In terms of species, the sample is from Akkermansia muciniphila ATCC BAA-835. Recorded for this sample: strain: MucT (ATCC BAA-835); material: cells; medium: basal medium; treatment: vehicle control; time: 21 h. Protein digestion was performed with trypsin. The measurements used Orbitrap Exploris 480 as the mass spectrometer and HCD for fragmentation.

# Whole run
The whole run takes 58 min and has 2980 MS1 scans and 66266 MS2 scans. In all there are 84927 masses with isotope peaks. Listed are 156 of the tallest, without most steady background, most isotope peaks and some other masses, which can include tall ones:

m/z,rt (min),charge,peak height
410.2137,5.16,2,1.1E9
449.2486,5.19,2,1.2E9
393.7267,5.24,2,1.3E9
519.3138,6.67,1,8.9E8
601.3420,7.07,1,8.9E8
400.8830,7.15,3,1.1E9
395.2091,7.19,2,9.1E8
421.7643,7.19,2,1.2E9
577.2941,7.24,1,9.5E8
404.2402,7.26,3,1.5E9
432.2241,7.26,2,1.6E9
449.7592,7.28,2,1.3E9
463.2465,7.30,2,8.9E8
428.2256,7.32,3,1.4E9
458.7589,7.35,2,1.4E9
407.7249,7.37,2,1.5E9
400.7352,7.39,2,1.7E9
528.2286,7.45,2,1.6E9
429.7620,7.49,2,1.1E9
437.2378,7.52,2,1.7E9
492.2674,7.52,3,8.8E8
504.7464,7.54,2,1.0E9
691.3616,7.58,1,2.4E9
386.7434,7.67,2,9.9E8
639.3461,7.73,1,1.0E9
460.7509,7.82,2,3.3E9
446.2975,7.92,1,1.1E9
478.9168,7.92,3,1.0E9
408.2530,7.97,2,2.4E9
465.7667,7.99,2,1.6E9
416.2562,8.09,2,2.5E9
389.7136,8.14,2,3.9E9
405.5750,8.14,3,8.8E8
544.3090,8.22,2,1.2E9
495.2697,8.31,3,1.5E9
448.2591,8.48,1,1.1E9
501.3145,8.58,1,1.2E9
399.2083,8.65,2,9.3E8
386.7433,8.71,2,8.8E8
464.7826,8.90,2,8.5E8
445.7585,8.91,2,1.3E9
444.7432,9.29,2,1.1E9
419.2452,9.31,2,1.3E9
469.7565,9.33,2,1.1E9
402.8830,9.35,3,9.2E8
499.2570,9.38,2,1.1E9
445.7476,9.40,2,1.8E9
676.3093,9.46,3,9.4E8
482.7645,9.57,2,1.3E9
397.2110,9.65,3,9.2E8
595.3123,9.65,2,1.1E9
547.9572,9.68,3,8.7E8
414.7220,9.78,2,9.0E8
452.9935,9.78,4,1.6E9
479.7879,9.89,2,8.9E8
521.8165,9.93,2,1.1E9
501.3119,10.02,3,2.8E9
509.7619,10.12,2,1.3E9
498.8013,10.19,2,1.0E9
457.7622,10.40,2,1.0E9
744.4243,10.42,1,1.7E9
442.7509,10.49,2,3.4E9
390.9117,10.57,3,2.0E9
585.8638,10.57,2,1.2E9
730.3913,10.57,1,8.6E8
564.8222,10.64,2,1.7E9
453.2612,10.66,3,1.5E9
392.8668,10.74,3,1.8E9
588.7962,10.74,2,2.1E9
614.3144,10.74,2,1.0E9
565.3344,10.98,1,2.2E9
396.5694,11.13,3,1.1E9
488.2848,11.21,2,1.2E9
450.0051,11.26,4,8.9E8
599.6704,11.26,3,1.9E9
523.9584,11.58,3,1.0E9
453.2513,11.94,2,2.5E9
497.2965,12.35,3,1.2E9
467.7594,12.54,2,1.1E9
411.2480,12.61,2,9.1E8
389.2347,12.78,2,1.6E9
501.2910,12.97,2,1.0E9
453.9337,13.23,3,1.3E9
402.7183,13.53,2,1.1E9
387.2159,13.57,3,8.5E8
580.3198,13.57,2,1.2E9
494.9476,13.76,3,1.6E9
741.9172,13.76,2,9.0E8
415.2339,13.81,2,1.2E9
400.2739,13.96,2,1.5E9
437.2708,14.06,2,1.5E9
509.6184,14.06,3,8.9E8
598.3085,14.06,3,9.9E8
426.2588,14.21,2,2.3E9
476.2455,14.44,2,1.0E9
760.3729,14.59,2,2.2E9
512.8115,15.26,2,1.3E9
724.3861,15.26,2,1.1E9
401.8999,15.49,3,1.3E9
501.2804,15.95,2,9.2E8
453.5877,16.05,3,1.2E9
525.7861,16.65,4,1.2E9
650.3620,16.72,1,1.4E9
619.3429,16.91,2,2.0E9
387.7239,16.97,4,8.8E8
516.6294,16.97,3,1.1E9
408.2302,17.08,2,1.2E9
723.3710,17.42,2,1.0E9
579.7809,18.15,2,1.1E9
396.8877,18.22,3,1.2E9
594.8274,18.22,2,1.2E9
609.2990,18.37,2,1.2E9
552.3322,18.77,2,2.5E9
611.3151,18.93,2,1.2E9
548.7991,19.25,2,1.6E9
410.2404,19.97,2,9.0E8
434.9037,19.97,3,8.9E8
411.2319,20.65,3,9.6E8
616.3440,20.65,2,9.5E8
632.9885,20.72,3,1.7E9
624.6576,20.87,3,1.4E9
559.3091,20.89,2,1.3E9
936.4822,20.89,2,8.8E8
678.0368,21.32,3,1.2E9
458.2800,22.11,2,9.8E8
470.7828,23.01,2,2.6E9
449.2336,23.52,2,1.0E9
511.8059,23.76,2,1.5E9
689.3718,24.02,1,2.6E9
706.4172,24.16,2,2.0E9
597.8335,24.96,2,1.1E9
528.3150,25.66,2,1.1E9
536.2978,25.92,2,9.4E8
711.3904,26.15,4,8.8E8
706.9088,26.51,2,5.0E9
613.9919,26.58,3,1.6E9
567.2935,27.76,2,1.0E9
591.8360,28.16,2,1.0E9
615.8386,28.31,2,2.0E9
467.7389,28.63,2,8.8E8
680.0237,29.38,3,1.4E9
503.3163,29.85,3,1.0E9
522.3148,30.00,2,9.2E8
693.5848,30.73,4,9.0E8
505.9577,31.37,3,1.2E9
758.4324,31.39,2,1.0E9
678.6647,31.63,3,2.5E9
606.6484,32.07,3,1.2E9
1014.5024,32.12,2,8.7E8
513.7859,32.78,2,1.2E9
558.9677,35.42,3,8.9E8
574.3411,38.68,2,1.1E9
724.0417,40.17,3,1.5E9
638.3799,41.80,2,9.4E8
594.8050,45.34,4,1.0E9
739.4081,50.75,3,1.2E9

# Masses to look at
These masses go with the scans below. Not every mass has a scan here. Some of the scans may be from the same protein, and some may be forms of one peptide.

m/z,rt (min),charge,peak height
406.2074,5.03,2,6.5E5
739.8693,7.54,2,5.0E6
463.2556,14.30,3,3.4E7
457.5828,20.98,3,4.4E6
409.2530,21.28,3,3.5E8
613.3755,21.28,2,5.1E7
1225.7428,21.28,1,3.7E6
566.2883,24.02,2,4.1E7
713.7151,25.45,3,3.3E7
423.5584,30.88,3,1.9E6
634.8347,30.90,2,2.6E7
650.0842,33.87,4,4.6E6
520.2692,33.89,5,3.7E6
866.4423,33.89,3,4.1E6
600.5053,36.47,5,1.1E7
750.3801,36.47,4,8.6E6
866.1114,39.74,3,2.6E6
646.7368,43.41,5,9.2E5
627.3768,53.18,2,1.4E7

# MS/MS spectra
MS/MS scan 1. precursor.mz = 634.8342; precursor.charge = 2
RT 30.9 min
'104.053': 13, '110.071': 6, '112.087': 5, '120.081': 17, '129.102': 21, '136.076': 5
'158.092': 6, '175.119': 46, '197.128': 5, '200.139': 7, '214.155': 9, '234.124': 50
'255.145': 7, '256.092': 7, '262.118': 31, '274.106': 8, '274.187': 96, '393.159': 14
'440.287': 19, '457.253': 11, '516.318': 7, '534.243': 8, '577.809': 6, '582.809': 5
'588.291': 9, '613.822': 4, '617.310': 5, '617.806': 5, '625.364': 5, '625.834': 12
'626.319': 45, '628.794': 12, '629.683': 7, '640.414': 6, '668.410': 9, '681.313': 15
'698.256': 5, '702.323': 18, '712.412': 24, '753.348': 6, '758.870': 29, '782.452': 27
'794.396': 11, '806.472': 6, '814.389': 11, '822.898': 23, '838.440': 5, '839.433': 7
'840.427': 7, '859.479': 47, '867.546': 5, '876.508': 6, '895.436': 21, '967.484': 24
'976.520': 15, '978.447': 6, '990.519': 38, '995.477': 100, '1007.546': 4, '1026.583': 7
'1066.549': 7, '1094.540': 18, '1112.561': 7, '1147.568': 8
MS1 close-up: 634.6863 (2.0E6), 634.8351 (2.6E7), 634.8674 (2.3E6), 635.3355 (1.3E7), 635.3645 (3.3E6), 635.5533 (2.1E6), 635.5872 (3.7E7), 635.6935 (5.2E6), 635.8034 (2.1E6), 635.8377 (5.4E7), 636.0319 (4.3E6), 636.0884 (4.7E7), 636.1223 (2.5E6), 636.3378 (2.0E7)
Peak annotations: 175.12 = y1; 274.19 = y2; 516.32 = y4; 876.51 = y7; 1007.55 = y8; 577.81 = y9++; 262.12 = b2; 393.16 = b3; 753.35 = b6; 995.48 = b8; 1094.54 = b9; 158.09 = y1-NH3; 712.41 = y6-NH3; 859.48 = y7-NH3; 990.52 = y8-NH3; 978.45 = b8-NH3; 234.12 = a2; 967.48 = a8; 1066.55 = a9; 626.32 = precursor-NH3++; 104.05 = imm M; 112.09 = imm R-NH3; 120.08 = imm F
Proposed peptide: NFMFGRLEVR (confidence 0.99)
From: Glucan endo-1,3-beta-D-glucosidase (Amuc_0724, B2UQ26)
Likely co-fragmented peptide: LRVIGENIQLFPRGGEGDMGGAPR [z=4] - 457.25 = y5; 588.29 = y6; 668.41 = b6; 782.45 = b7

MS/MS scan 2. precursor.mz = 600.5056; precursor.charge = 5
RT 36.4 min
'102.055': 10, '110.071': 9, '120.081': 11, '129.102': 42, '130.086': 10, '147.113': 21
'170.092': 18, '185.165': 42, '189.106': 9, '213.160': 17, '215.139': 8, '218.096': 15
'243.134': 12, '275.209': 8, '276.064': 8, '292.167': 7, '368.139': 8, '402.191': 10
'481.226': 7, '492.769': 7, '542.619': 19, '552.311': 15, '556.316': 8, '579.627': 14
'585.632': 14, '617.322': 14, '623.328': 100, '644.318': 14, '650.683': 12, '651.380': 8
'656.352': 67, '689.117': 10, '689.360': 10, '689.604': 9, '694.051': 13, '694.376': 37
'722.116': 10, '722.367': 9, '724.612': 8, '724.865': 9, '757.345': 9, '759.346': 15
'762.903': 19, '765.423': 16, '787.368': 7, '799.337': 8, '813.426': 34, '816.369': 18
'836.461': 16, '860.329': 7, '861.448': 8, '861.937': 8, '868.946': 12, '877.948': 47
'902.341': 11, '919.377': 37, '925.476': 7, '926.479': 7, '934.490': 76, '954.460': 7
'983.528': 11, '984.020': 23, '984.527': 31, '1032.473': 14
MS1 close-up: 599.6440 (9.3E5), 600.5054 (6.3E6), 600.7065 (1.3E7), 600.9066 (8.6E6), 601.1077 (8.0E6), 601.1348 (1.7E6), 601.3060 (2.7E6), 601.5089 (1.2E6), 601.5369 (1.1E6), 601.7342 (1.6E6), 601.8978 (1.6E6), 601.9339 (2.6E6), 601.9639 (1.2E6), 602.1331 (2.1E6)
Peak annotations: 147.11 = y1; 275.21 = y2; 552.31 = y4; 651.38 = y5; 765.42 = y6; 836.46 = y7; 983.53 = y8; 556.32 = y9++; 694.38 = y11++; 762.90 = y12++; 813.43 = y13++; 542.62 = y13+++; 877.95 = y14++; 585.63 = y14+++; 934.49 = y15++; 623.33 = y15+++; 984.02 = y16++; 656.35 = y16+++; 694.05 = y17+++; 402.19 = b3; 644.32 = b5; 759.35 = b6; 816.37 = b7; 919.38 = b8; 1032.47 = b9; 129.10 = y1-H2O; 130.09 = y1-NH3; 868.95 = y14-H2O++; 925.48 = y15-H2O++; 799.34 = b7-NH3; 902.34 = b8-NH3; 218.10 = a2; 185.17 = int(LV-CO); 213.16 = int(LV); 215.14 = int(LE-CO); 243.13 = int(LE); 276.06 = int(DGC); 292.17 = int(YK); 102.06 = imm E; 110.07 = imm H; 120.08 = imm F; 984.53 = y16++ M+1
Proposed peptide: NMRLEDGCLVLETHFEKFANVNYKK (confidence 0.99)
From: Glucan endo-1,3-beta-D-glucosidase (Amuc_0724, B2UQ26)

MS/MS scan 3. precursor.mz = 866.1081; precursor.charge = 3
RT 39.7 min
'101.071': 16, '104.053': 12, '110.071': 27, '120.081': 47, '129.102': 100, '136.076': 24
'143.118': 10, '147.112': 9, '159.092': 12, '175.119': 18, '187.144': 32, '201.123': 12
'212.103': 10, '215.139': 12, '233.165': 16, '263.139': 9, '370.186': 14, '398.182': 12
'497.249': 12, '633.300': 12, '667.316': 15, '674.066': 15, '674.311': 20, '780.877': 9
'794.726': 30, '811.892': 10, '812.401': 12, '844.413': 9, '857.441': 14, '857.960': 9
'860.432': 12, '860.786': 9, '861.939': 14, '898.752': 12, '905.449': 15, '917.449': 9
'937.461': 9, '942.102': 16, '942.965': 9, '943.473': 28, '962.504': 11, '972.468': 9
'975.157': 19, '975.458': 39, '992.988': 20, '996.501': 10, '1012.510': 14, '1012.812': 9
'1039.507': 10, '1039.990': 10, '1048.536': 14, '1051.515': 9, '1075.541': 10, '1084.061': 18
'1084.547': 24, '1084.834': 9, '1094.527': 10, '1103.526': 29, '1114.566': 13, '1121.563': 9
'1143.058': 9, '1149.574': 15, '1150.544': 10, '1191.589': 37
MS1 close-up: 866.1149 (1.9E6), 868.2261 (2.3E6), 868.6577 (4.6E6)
Peak annotations: 147.11 = y1; 812.40 = y14++; 861.94 = y15++; 943.47 = y16++; 992.99 = y17++; 1114.57 = y19++; 1143.06 = y20++; 1191.59 = y21++; 794.73 = y21+++; 215.14 = b2; 129.10 = y1-H2O; 187.14 = a2; 860.43 = precursor-NH3+++; 212.10 = int(PGG); 398.18 = int(PGGW); 120.08 = imm F; 136.08 = imm Y; 159.09 = imm W
Proposed peptide: TLPGGWVYVWGDEFN(+0.98)GSRIDAKK (confidence 0.60)
From: Glucan endo-1,3-beta-D-glucosidase (Amuc_0724, B2UQ26), if the peptide is right

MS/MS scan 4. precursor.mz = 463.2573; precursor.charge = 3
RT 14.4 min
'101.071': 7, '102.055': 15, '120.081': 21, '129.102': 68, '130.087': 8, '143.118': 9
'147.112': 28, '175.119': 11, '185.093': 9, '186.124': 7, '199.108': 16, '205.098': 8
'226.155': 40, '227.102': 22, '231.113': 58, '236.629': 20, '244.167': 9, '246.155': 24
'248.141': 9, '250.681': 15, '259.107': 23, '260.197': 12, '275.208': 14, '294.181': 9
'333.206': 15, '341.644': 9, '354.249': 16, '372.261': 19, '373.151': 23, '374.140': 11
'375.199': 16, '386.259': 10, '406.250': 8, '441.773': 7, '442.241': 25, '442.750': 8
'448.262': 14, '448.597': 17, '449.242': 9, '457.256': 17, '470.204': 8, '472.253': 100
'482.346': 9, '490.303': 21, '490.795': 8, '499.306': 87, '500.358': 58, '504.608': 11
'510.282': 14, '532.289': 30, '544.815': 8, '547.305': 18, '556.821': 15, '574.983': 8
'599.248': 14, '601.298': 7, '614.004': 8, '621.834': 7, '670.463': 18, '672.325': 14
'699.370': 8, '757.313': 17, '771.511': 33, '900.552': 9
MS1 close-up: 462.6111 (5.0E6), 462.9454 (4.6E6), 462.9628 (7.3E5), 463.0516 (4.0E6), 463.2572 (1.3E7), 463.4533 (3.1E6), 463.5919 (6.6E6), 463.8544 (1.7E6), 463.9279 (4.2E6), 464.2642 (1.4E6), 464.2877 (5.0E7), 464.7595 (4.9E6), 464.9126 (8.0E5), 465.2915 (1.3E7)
Peak annotations: 147.11 = y1; 275.21 = y2; 500.36 = y4; 250.68 = y4++; 670.46 = y6; 771.51 = y7; 386.26 = y7++; 900.55 = y8; 499.31 = y9++; 333.21 = y9+++; 556.82 = y10++; 129.10 = y1-H2O; 130.09 = y1-NH3; 482.35 = y4-H2O; 441.77 = y8-H2O++; 490.30 = y9-H2O++; 490.80 = y9-NH3++; 259.11 = b2-NH3; 373.15 = b3-H2O; 374.14 = b3-NH3; 470.20 = b4-H2O; 599.25 = b5-H2O; 757.31 = b7-H2O; 101.07 = a1; 248.14 = a2; 457.26 = precursor-H2O+++; 199.11 = int(PE-CO); 226.16 = int(PK); 227.10 = int(PE); 354.25 = int(PKK); 102.06 = imm E; 120.08 = imm F
Proposed peptide: QFDPETGLPKKK (confidence 0.99)
From: Glucan endo-1,3-beta-D-glucosidase (Amuc_0724, B2UQ26)

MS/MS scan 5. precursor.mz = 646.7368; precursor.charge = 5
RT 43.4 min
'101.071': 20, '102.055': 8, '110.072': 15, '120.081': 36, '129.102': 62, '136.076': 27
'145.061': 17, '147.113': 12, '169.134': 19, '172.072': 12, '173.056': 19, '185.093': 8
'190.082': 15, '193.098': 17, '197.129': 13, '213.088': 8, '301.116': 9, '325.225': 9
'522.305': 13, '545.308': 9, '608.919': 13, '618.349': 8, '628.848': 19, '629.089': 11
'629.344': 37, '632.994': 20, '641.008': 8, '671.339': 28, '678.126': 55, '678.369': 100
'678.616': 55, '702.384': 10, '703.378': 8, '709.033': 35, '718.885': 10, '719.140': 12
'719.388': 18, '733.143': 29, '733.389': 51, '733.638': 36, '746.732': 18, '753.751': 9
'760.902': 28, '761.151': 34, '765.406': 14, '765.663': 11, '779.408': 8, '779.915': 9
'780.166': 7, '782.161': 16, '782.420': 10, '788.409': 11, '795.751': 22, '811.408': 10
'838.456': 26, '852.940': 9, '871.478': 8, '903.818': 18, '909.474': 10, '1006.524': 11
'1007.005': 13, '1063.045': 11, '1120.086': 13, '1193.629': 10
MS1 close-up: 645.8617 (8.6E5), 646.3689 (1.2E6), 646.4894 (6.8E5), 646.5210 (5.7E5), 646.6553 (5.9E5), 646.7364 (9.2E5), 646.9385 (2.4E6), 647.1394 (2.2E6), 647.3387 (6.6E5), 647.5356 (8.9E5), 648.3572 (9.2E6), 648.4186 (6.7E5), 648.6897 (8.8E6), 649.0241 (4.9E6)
Peak annotations: 147.11 = y1; 545.31 = y5; 811.41 = y7; 632.99 = y15+++; 671.34 = y16+++; 1063.05 = y17++; 709.03 = y17+++; 746.73 = y18+++; 795.75 = y19+++; 838.46 = y20+++; 871.48 = y21+++; 903.82 = y22+++; 173.06 = b2; 301.12 = b3; 129.10 = y1-H2O; 145.06 = a2; 325.23 = int(PVK); 101.07 = imm Q; 102.06 = imm E; 110.07 = imm H; 120.08 = imm F; 136.08 = imm Y
Proposed peptide: DGQGYPVKFLIDYVRFYQTKEHAQQAK (confidence 0.99)
From: Glucan endo-1,3-beta-D-glucosidase (Amuc_0724, B2UQ26)

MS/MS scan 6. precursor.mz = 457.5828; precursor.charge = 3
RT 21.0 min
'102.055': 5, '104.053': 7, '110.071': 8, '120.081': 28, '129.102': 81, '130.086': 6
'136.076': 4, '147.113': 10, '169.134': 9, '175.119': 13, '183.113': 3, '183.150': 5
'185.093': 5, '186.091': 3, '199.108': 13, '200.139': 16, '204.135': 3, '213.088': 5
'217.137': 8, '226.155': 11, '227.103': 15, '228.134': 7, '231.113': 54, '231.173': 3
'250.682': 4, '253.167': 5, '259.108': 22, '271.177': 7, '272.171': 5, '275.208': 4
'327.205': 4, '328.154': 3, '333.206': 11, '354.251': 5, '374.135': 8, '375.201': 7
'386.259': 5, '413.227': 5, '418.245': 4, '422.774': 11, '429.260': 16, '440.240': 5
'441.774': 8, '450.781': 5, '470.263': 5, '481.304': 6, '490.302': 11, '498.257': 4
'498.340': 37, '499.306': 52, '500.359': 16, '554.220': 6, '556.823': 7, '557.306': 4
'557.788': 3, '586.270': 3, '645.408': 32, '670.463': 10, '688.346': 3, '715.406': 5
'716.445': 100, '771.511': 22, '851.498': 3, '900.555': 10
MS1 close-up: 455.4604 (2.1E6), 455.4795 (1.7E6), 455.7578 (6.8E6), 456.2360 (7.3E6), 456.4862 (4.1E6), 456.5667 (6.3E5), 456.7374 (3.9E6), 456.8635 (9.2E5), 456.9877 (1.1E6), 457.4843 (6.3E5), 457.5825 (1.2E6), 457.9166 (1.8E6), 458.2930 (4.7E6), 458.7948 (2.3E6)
Compared with scan 4, this peptide measures about 17.02 Da lighter. Shared peaks include that scan's y4++, y6, y7, y7++, y8, y9++, y9+++ and y10++.
Peak annotations: 147.11 = y1; 275.21 = y2; 500.36 = y4; 250.68 = y4++; 670.46 = y6; 771.51 = y7; 386.26 = y7++; 900.56 = y8; 450.78 = y8++; 499.31 = y9++; 333.21 = y9+++; 556.82 = y10++; 259.11 = b2; 374.14 = b3; 129.10 = y1-H2O; 130.09 = y1-NH3; 441.77 = y8-H2O++; 490.30 = y9-H2O++; 231.11 = a2; 328.15 = int(PET); 354.25 = int(PKK); 498.26 = int(PETGL); 102.06 = imm E; 120.08 = imm F
Proposed peptide: (-17.03)-QFDPETGLPKKK (confidence 0.99)
From: Glucan endo-1,3-beta-D-glucosidase (Amuc_0724, B2UQ26)
Likely co-fragmented peptide: AKAFPILR [z=2] - 175.12 = y1; 200.14 = b2; 271.18 = b3; 418.25 = b4; 498.34 = y4; 645.41 = y5; 716.45 = y6

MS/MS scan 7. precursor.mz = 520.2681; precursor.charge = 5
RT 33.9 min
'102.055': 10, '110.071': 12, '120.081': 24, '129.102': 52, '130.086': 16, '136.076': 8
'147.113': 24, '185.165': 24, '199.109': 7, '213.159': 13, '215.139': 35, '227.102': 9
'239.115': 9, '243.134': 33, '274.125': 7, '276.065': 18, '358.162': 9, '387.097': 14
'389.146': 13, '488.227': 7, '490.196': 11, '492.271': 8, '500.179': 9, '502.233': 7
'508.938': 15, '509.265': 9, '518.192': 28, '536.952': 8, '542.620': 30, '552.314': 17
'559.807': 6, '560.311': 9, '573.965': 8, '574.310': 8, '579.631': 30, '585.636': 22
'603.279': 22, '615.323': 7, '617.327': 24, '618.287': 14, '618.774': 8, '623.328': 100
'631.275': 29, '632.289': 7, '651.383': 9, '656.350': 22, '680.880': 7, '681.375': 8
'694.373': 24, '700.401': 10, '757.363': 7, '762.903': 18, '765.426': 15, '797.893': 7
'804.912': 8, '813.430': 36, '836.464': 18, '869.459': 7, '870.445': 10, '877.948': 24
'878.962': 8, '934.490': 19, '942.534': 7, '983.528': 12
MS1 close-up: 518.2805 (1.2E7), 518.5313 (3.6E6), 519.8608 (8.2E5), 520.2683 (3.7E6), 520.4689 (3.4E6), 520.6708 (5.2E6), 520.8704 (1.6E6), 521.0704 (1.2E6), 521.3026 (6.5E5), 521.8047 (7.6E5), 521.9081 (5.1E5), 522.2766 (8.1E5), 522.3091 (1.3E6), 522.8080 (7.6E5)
Relative to scan 2, this peptide measures about 401.19 Da lighter. Shared peaks include scan 2's y12++, y13++, y13+++, y14++, y14+++, y15++, y15+++ and y16+++. Moved by the same mass: scan 2's b5 to 243.13 (b2 here), b6 to 358.16 (b3 here), b8 to 518.19 (b5 here), b9 to 631.28 (b6 here).
Peak annotations: 147.11 = y1; 552.31 = y4; 651.38 = y5; 765.43 = y6; 836.46 = y7; 983.53 = y8; 492.27 = y8++; 694.37 = y11++; 762.90 = y12++; 508.94 = y12+++; 813.43 = y13++; 542.62 = y13+++; 877.95 = y14++; 585.64 = y14+++; 934.49 = y15++; 623.33 = y15+++; 656.35 = y16+++; 243.13 = b2; 358.16 = b3; 518.19 = b5; 631.28 = b6; 129.10 = y1-H2O; 130.09 = y1-NH3; 804.91 = y13-NH3++; 500.18 = b5-H2O; 215.14 = a2; 490.20 = a5; 603.28 = a6; 185.17 = int(LV-CO); 213.16 = int(LV); 239.12 = int(TH); 276.07 = int(DGC); 389.15 = int(DGCL); 102.06 = imm E; 110.07 = imm H; 120.08 = imm F; 136.08 = imm Y
Proposed peptide: LEDGCLVLETHFEKFANVNYKK (confidence 0.99)
From: Glucan endo-1,3-beta-D-glucosidase (Amuc_0724, B2UQ26)

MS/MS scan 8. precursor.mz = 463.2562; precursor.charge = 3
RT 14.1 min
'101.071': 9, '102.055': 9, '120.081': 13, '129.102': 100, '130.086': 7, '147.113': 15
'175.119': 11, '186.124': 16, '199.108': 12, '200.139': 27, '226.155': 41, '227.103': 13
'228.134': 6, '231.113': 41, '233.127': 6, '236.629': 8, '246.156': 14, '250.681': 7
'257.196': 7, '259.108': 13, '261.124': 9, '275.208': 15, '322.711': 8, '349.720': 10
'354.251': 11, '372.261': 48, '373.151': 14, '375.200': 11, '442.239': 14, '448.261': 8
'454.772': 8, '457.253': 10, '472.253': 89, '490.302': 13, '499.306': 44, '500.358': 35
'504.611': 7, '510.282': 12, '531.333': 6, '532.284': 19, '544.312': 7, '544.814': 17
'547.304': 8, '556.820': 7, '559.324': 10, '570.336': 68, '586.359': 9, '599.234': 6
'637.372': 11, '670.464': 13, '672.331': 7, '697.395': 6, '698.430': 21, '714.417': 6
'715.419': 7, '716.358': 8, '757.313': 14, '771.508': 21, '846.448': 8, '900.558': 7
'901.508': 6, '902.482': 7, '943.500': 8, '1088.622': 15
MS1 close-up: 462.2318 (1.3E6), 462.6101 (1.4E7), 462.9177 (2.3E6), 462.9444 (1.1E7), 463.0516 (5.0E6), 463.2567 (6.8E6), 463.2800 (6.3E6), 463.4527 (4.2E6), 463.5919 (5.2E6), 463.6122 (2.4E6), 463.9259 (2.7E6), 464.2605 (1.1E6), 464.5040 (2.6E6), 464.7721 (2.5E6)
The same precursor as scan 4 and at about the same time. Recurring here: that scan's y2, y4, y4++, y6, y7, y8, y9++ and y10++.
Peak annotations: 147.11 = y1; 275.21 = y2; 500.36 = y4; 250.68 = y4++; 670.46 = y6; 771.51 = y7; 900.56 = y8; 499.31 = y9++; 556.82 = y10++; 129.10 = y1-H2O; 130.09 = y1-NH3; 257.20 = y2-H2O; 490.30 = y9-H2O++; 259.11 = b2-NH3; 373.15 = b3-H2O; 757.31 = b7-H2O; 101.07 = a1; 457.25 = precursor-H2O+++; 354.25 = int(PKK); 102.06 = imm E; 120.08 = imm F
Proposed peptide: QFDPETGLPKKK (confidence 0.98)
From: Glucan endo-1,3-beta-D-glucosidase (Amuc_0724, B2UQ26)
Likely co-fragmented peptide: IGKPYIQVDPKK [z=3] - 372.26 = y3; 559.32 = b5; 586.36 = y5; 714.42 = y6

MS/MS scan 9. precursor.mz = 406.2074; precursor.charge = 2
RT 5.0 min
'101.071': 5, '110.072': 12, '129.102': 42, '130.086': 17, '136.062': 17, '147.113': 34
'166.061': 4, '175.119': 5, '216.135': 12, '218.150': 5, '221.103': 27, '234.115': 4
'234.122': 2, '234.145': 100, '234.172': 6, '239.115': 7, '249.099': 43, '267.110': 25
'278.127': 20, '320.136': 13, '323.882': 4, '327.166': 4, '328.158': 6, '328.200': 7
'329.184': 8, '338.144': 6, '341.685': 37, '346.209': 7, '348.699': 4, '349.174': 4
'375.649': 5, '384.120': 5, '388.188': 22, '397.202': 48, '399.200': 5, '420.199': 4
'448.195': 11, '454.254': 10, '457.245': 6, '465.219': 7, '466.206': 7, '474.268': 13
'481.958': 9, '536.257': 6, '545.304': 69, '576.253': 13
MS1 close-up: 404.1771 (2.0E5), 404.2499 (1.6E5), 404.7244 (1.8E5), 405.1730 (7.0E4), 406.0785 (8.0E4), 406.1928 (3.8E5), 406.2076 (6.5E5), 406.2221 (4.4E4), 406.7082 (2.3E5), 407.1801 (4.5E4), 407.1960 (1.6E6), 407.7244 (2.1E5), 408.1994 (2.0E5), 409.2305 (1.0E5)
Peak annotations: 147.11 = y1; 218.15 = y2; 346.21 = y3; 474.27 = y4; 545.30 = y5; 341.69 = y6++; 267.11 = b2; 338.14 = b3; 466.21 = b4; 129.10 = y1-H2O; 130.09 = y1-NH3; 328.20 = y3-H2O; 329.18 = y3-NH3; 457.25 = y4-NH3; 249.10 = b2-H2O; 320.14 = b3-H2O; 448.20 = b4-H2O; 576.25 = b5-H2O; 239.12 = a2; 397.20 = precursor-H2O++; 399.20 = int(AQQA); 465.22 = int(HAQQ); 101.07 = imm Q; 110.07 = imm H
Proposed peptide: EHAQQAK (confidence 0.99)
From: Glucan endo-1,3-beta-D-glucosidase (Amuc_0724, B2UQ26)

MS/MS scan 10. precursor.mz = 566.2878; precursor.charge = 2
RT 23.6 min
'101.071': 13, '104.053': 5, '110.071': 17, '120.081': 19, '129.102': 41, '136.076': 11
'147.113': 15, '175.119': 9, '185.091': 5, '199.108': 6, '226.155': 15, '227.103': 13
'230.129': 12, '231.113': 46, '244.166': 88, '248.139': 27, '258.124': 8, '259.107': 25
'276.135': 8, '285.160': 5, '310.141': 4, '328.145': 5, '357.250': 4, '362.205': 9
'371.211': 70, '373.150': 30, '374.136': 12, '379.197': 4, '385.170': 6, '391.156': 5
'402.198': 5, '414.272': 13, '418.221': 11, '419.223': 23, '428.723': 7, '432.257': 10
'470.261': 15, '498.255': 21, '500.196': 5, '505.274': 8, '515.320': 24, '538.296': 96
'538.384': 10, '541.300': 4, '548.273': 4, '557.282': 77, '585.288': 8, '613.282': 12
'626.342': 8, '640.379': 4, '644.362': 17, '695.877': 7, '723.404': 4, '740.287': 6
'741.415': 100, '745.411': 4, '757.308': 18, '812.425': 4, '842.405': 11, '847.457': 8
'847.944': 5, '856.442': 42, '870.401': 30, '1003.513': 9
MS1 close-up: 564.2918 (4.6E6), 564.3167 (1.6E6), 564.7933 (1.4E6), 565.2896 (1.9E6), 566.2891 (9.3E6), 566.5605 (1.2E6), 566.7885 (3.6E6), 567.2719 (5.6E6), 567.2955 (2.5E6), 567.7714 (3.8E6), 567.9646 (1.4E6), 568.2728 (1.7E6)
Against scan 8, the neutral mass is about 256.19 Da lighter. The peaks in common include that scan's y1. Shifted by that mass, divided by the ion's charge: scan 8's y4 to 244.17 (y2 here), y6 to 414.27 (y4 here), y7 to 515.32 (y5 here), y8 to 644.36 (y6 here), y9++ to 371.21 (y7++ here).
Peak annotations: 147.11 = y1; 244.17 = y2; 357.25 = y3; 414.27 = y4; 515.32 = y5; 644.36 = y6; 741.42 = y7; 371.21 = y7++; 856.44 = y8; 428.72 = y8++; 1003.51 = y9; 276.14 = b2; 129.10 = y1-H2O; 226.16 = y2-H2O; 723.40 = y7-H2O; 362.21 = y7-H2O++; 258.12 = b2-H2O; 259.11 = b2-NH3; 373.15 = b3-H2O; 374.14 = b3-NH3; 757.31 = b7-H2O; 870.40 = b8-H2O; 101.07 = a1; 248.14 = a2; 557.28 = precursor-H2O++; 199.11 = int(PE-CO); 227.10 = int(PE); 385.17 = int(PETG); 498.26 = int(PETGL); 120.08 = imm F
Proposed peptide: QFDPETGLPK (confidence 0.99)
From: Glucan endo-1,3-beta-D-glucosidase (Amuc_0724, B2UQ26)

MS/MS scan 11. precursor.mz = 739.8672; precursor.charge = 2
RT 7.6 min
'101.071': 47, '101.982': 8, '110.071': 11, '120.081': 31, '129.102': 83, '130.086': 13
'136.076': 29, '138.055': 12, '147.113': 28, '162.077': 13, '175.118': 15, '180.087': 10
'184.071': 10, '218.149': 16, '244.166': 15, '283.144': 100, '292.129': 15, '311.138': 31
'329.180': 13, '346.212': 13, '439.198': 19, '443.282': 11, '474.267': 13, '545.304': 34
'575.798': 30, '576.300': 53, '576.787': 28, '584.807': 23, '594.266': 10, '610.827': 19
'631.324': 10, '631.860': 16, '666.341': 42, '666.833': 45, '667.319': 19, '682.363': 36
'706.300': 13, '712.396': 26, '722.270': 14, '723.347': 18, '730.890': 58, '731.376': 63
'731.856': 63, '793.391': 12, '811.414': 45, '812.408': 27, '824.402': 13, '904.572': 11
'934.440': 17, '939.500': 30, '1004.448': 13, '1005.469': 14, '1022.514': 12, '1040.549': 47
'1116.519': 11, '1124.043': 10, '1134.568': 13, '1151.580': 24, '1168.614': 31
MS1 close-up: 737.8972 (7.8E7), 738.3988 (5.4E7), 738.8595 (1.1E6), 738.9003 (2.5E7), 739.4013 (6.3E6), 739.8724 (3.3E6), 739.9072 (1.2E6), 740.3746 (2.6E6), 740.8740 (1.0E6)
Compared with scan 9, this peptide measures about 667.32 Da heavier. Recurring here: that scan's y1, y2, y3, y4 and y5. Moved by the same mass: scan 9's b2 to 934.44 (b7 here), b3 to 1005.47 (b8 here).
Peak annotations: 147.11 = y1; 218.15 = y2; 346.21 = y3; 474.27 = y4; 545.30 = y5; 682.36 = y6; 811.41 = y7; 939.50 = y8; 1040.55 = y9; 1168.61 = y10; 584.81 = y10++; 666.34 = y11++; 311.14 = b2; 439.20 = b3; 934.44 = b7; 1005.47 = b8; 129.10 = y1-H2O; 130.09 = y1-NH3; 329.18 = y3-NH3; 793.39 = y7-H2O; 1151.58 = y10-NH3; 575.80 = y10-H2O++; 576.30 = y10-NH3++; 1116.52 = b9-NH3; 283.14 = a2; 292.13 = int(YQ); 101.07 = imm Q; 110.07 = imm H; 120.08 = imm F; 136.08 = imm Y
Proposed peptide: FYQTKEHAQQAK (confidence 0.90)
From: Glucan endo-1,3-beta-D-glucosidase (Amuc_0724, B2UQ26)

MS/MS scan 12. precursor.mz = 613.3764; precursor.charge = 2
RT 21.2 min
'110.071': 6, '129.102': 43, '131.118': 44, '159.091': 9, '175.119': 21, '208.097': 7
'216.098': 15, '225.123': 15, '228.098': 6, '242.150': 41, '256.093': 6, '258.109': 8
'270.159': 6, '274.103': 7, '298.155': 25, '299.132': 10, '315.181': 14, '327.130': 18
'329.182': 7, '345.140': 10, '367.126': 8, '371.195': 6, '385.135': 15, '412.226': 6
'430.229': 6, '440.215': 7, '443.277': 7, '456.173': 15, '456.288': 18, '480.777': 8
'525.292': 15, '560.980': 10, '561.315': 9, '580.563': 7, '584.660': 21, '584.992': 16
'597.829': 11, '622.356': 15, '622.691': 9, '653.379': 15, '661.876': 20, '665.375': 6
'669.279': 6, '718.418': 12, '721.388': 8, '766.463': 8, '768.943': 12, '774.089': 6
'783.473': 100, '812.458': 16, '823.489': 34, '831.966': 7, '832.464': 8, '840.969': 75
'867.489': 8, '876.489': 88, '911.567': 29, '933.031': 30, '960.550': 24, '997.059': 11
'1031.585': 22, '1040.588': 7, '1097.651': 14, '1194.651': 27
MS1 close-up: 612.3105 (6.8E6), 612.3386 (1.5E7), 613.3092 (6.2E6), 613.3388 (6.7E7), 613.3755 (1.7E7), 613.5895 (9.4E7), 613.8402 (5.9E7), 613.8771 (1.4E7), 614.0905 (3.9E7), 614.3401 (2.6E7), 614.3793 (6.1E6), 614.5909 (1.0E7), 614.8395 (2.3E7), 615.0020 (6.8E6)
Peak annotations: 175.12 = y1; 783.47 = y7; 911.57 = y8; 456.29 = y8++; 1097.65 = y9; 315.18 = b2; 443.28 = b3; 298.16 = b2-NH3; 159.09 = imm W
Proposed peptide: KWKPELGVIR (confidence 0.90)
From: Glucan endo-1,3-beta-D-glucosidase (Amuc_0724, B2UQ26)
Likely co-fragmented peptide: LQESGALAGSTLKYAHGLKNVHR [z=4] - 242.15 = b2; 371.20 = b3; 525.29 = y4; 766.46 = y6; 823.49 = y7; 960.55 = y8; 1031.59 = y9; 1194.65 = y10

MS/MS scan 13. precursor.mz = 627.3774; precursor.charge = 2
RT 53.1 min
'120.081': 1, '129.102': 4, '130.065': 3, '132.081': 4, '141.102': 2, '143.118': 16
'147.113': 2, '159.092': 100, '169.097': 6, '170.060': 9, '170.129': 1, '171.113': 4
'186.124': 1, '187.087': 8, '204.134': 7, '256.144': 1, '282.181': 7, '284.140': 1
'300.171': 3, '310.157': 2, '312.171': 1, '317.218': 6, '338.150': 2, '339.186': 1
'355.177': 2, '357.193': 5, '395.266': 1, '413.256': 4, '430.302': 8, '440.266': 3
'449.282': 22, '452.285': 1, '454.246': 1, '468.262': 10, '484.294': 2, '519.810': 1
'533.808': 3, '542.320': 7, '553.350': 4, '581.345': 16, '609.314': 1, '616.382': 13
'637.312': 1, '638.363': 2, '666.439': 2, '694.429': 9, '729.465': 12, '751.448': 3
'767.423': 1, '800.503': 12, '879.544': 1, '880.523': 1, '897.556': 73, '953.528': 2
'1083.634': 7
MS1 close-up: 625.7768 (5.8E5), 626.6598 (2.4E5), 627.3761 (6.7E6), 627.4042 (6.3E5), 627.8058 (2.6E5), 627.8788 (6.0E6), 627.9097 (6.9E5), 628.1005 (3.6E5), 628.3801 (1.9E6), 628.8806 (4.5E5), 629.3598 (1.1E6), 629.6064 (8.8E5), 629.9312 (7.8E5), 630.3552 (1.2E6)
Peak annotations: 147.11 = y1; 204.13 = y2; 317.22 = y3; 430.30 = y4; 616.38 = y5; 729.47 = y6; 800.50 = y7; 897.56 = y8; 449.28 = y8++; 1083.63 = y9; 542.32 = y9++; 171.11 = b2; 357.19 = b3; 454.25 = b4; 638.36 = b6; 129.10 = y1-H2O; 186.12 = y2-H2O; 880.52 = y8-NH3; 533.81 = y9-NH3++; 143.12 = a2; 141.10 = int(PA-CO); 169.10 = int(PA); 256.14 = int(WP-CO); 282.18 = int(PAI); 284.14 = int(WP); 300.17 = int(IW); 355.18 = int(WPA); 413.26 = int(IWL); 468.26 = int(IWPA); 484.29 = int(AIWL); 581.35 = int(PAIWL); 694.43 = int(PAIWLL); 159.09 = imm W
Proposed peptide: GIWPAIWLLGK (confidence 0.99)
From: Glucan endo-1,3-beta-D-glucosidase (Amuc_0724, B2UQ26)

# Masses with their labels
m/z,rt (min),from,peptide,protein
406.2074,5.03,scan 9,EHAQQAK,"Glucan endo-1,3-beta-D-glucosidase (B2UQ26)"
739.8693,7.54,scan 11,FYQTKEHAQQAK,"Glucan endo-1,3-beta-D-glucosidase (B2UQ26)"
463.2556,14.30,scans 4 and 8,QFDPETGLPKKK,"Glucan endo-1,3-beta-D-glucosidase (B2UQ26)"
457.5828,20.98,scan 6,(-17.03)-QFDPETGLPKKK,"Glucan endo-1,3-beta-D-glucosidase (B2UQ26)"
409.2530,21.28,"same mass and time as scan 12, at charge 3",KWKPELGVIR,"Glucan endo-1,3-beta-D-glucosidase (B2UQ26)"
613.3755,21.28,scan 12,KWKPELGVIR,"Glucan endo-1,3-beta-D-glucosidase (B2UQ26)"
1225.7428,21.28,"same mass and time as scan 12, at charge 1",KWKPELGVIR,"Glucan endo-1,3-beta-D-glucosidase (B2UQ26)"
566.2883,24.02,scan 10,QFDPETGLPK,"Glucan endo-1,3-beta-D-glucosidase (B2UQ26)"
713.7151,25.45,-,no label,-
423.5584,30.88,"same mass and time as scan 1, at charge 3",NFMFGRLEVR,"Glucan endo-1,3-beta-D-glucosidase (B2UQ26)"
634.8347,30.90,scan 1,NFMFGRLEVR,"Glucan endo-1,3-beta-D-glucosidase (B2UQ26)"
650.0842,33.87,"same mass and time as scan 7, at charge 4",LEDGCLVLETHFEKFANVNYKK,"Glucan endo-1,3-beta-D-glucosidase (B2UQ26)"
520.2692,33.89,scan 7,LEDGCLVLETHFEKFANVNYKK,"Glucan endo-1,3-beta-D-glucosidase (B2UQ26)"
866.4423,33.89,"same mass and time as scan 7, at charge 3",LEDGCLVLETHFEKFANVNYKK,"Glucan endo-1,3-beta-D-glucosidase (B2UQ26)"
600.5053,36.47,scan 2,NMRLEDGCLVLETHFEKFANVNYKK,"Glucan endo-1,3-beta-D-glucosidase (B2UQ26)"
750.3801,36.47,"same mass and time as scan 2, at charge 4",NMRLEDGCLVLETHFEKFANVNYKK,"Glucan endo-1,3-beta-D-glucosidase (B2UQ26)"
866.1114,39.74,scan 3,TLPGGWVYVWGDEFN(+0.98)GSRIDAKK (uncertain),"Glucan endo-1,3-beta-D-glucosidase (B2UQ26), if the peptide is right"
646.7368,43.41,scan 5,DGQGYPVKFLIDYVRFYQTKEHAQQAK,"Glucan endo-1,3-beta-D-glucosidase (B2UQ26)"
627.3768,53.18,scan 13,GIWPAIWLLGK,"Glucan endo-1,3-beta-D-glucosidase (B2UQ26)"

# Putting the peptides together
- Scans 1, 2, 4, 5, 6, 7, 8, 9, 10, 11, 12 and 13: 10 peptides of Glucan endo-1,3-beta-D-glucosidase (Amuc_0724, B2UQ26). These scans cover residues 35-44, 58-82, 108-117, 125-135 and 252-290 of its 290 residues. Scan 3 may belong here too.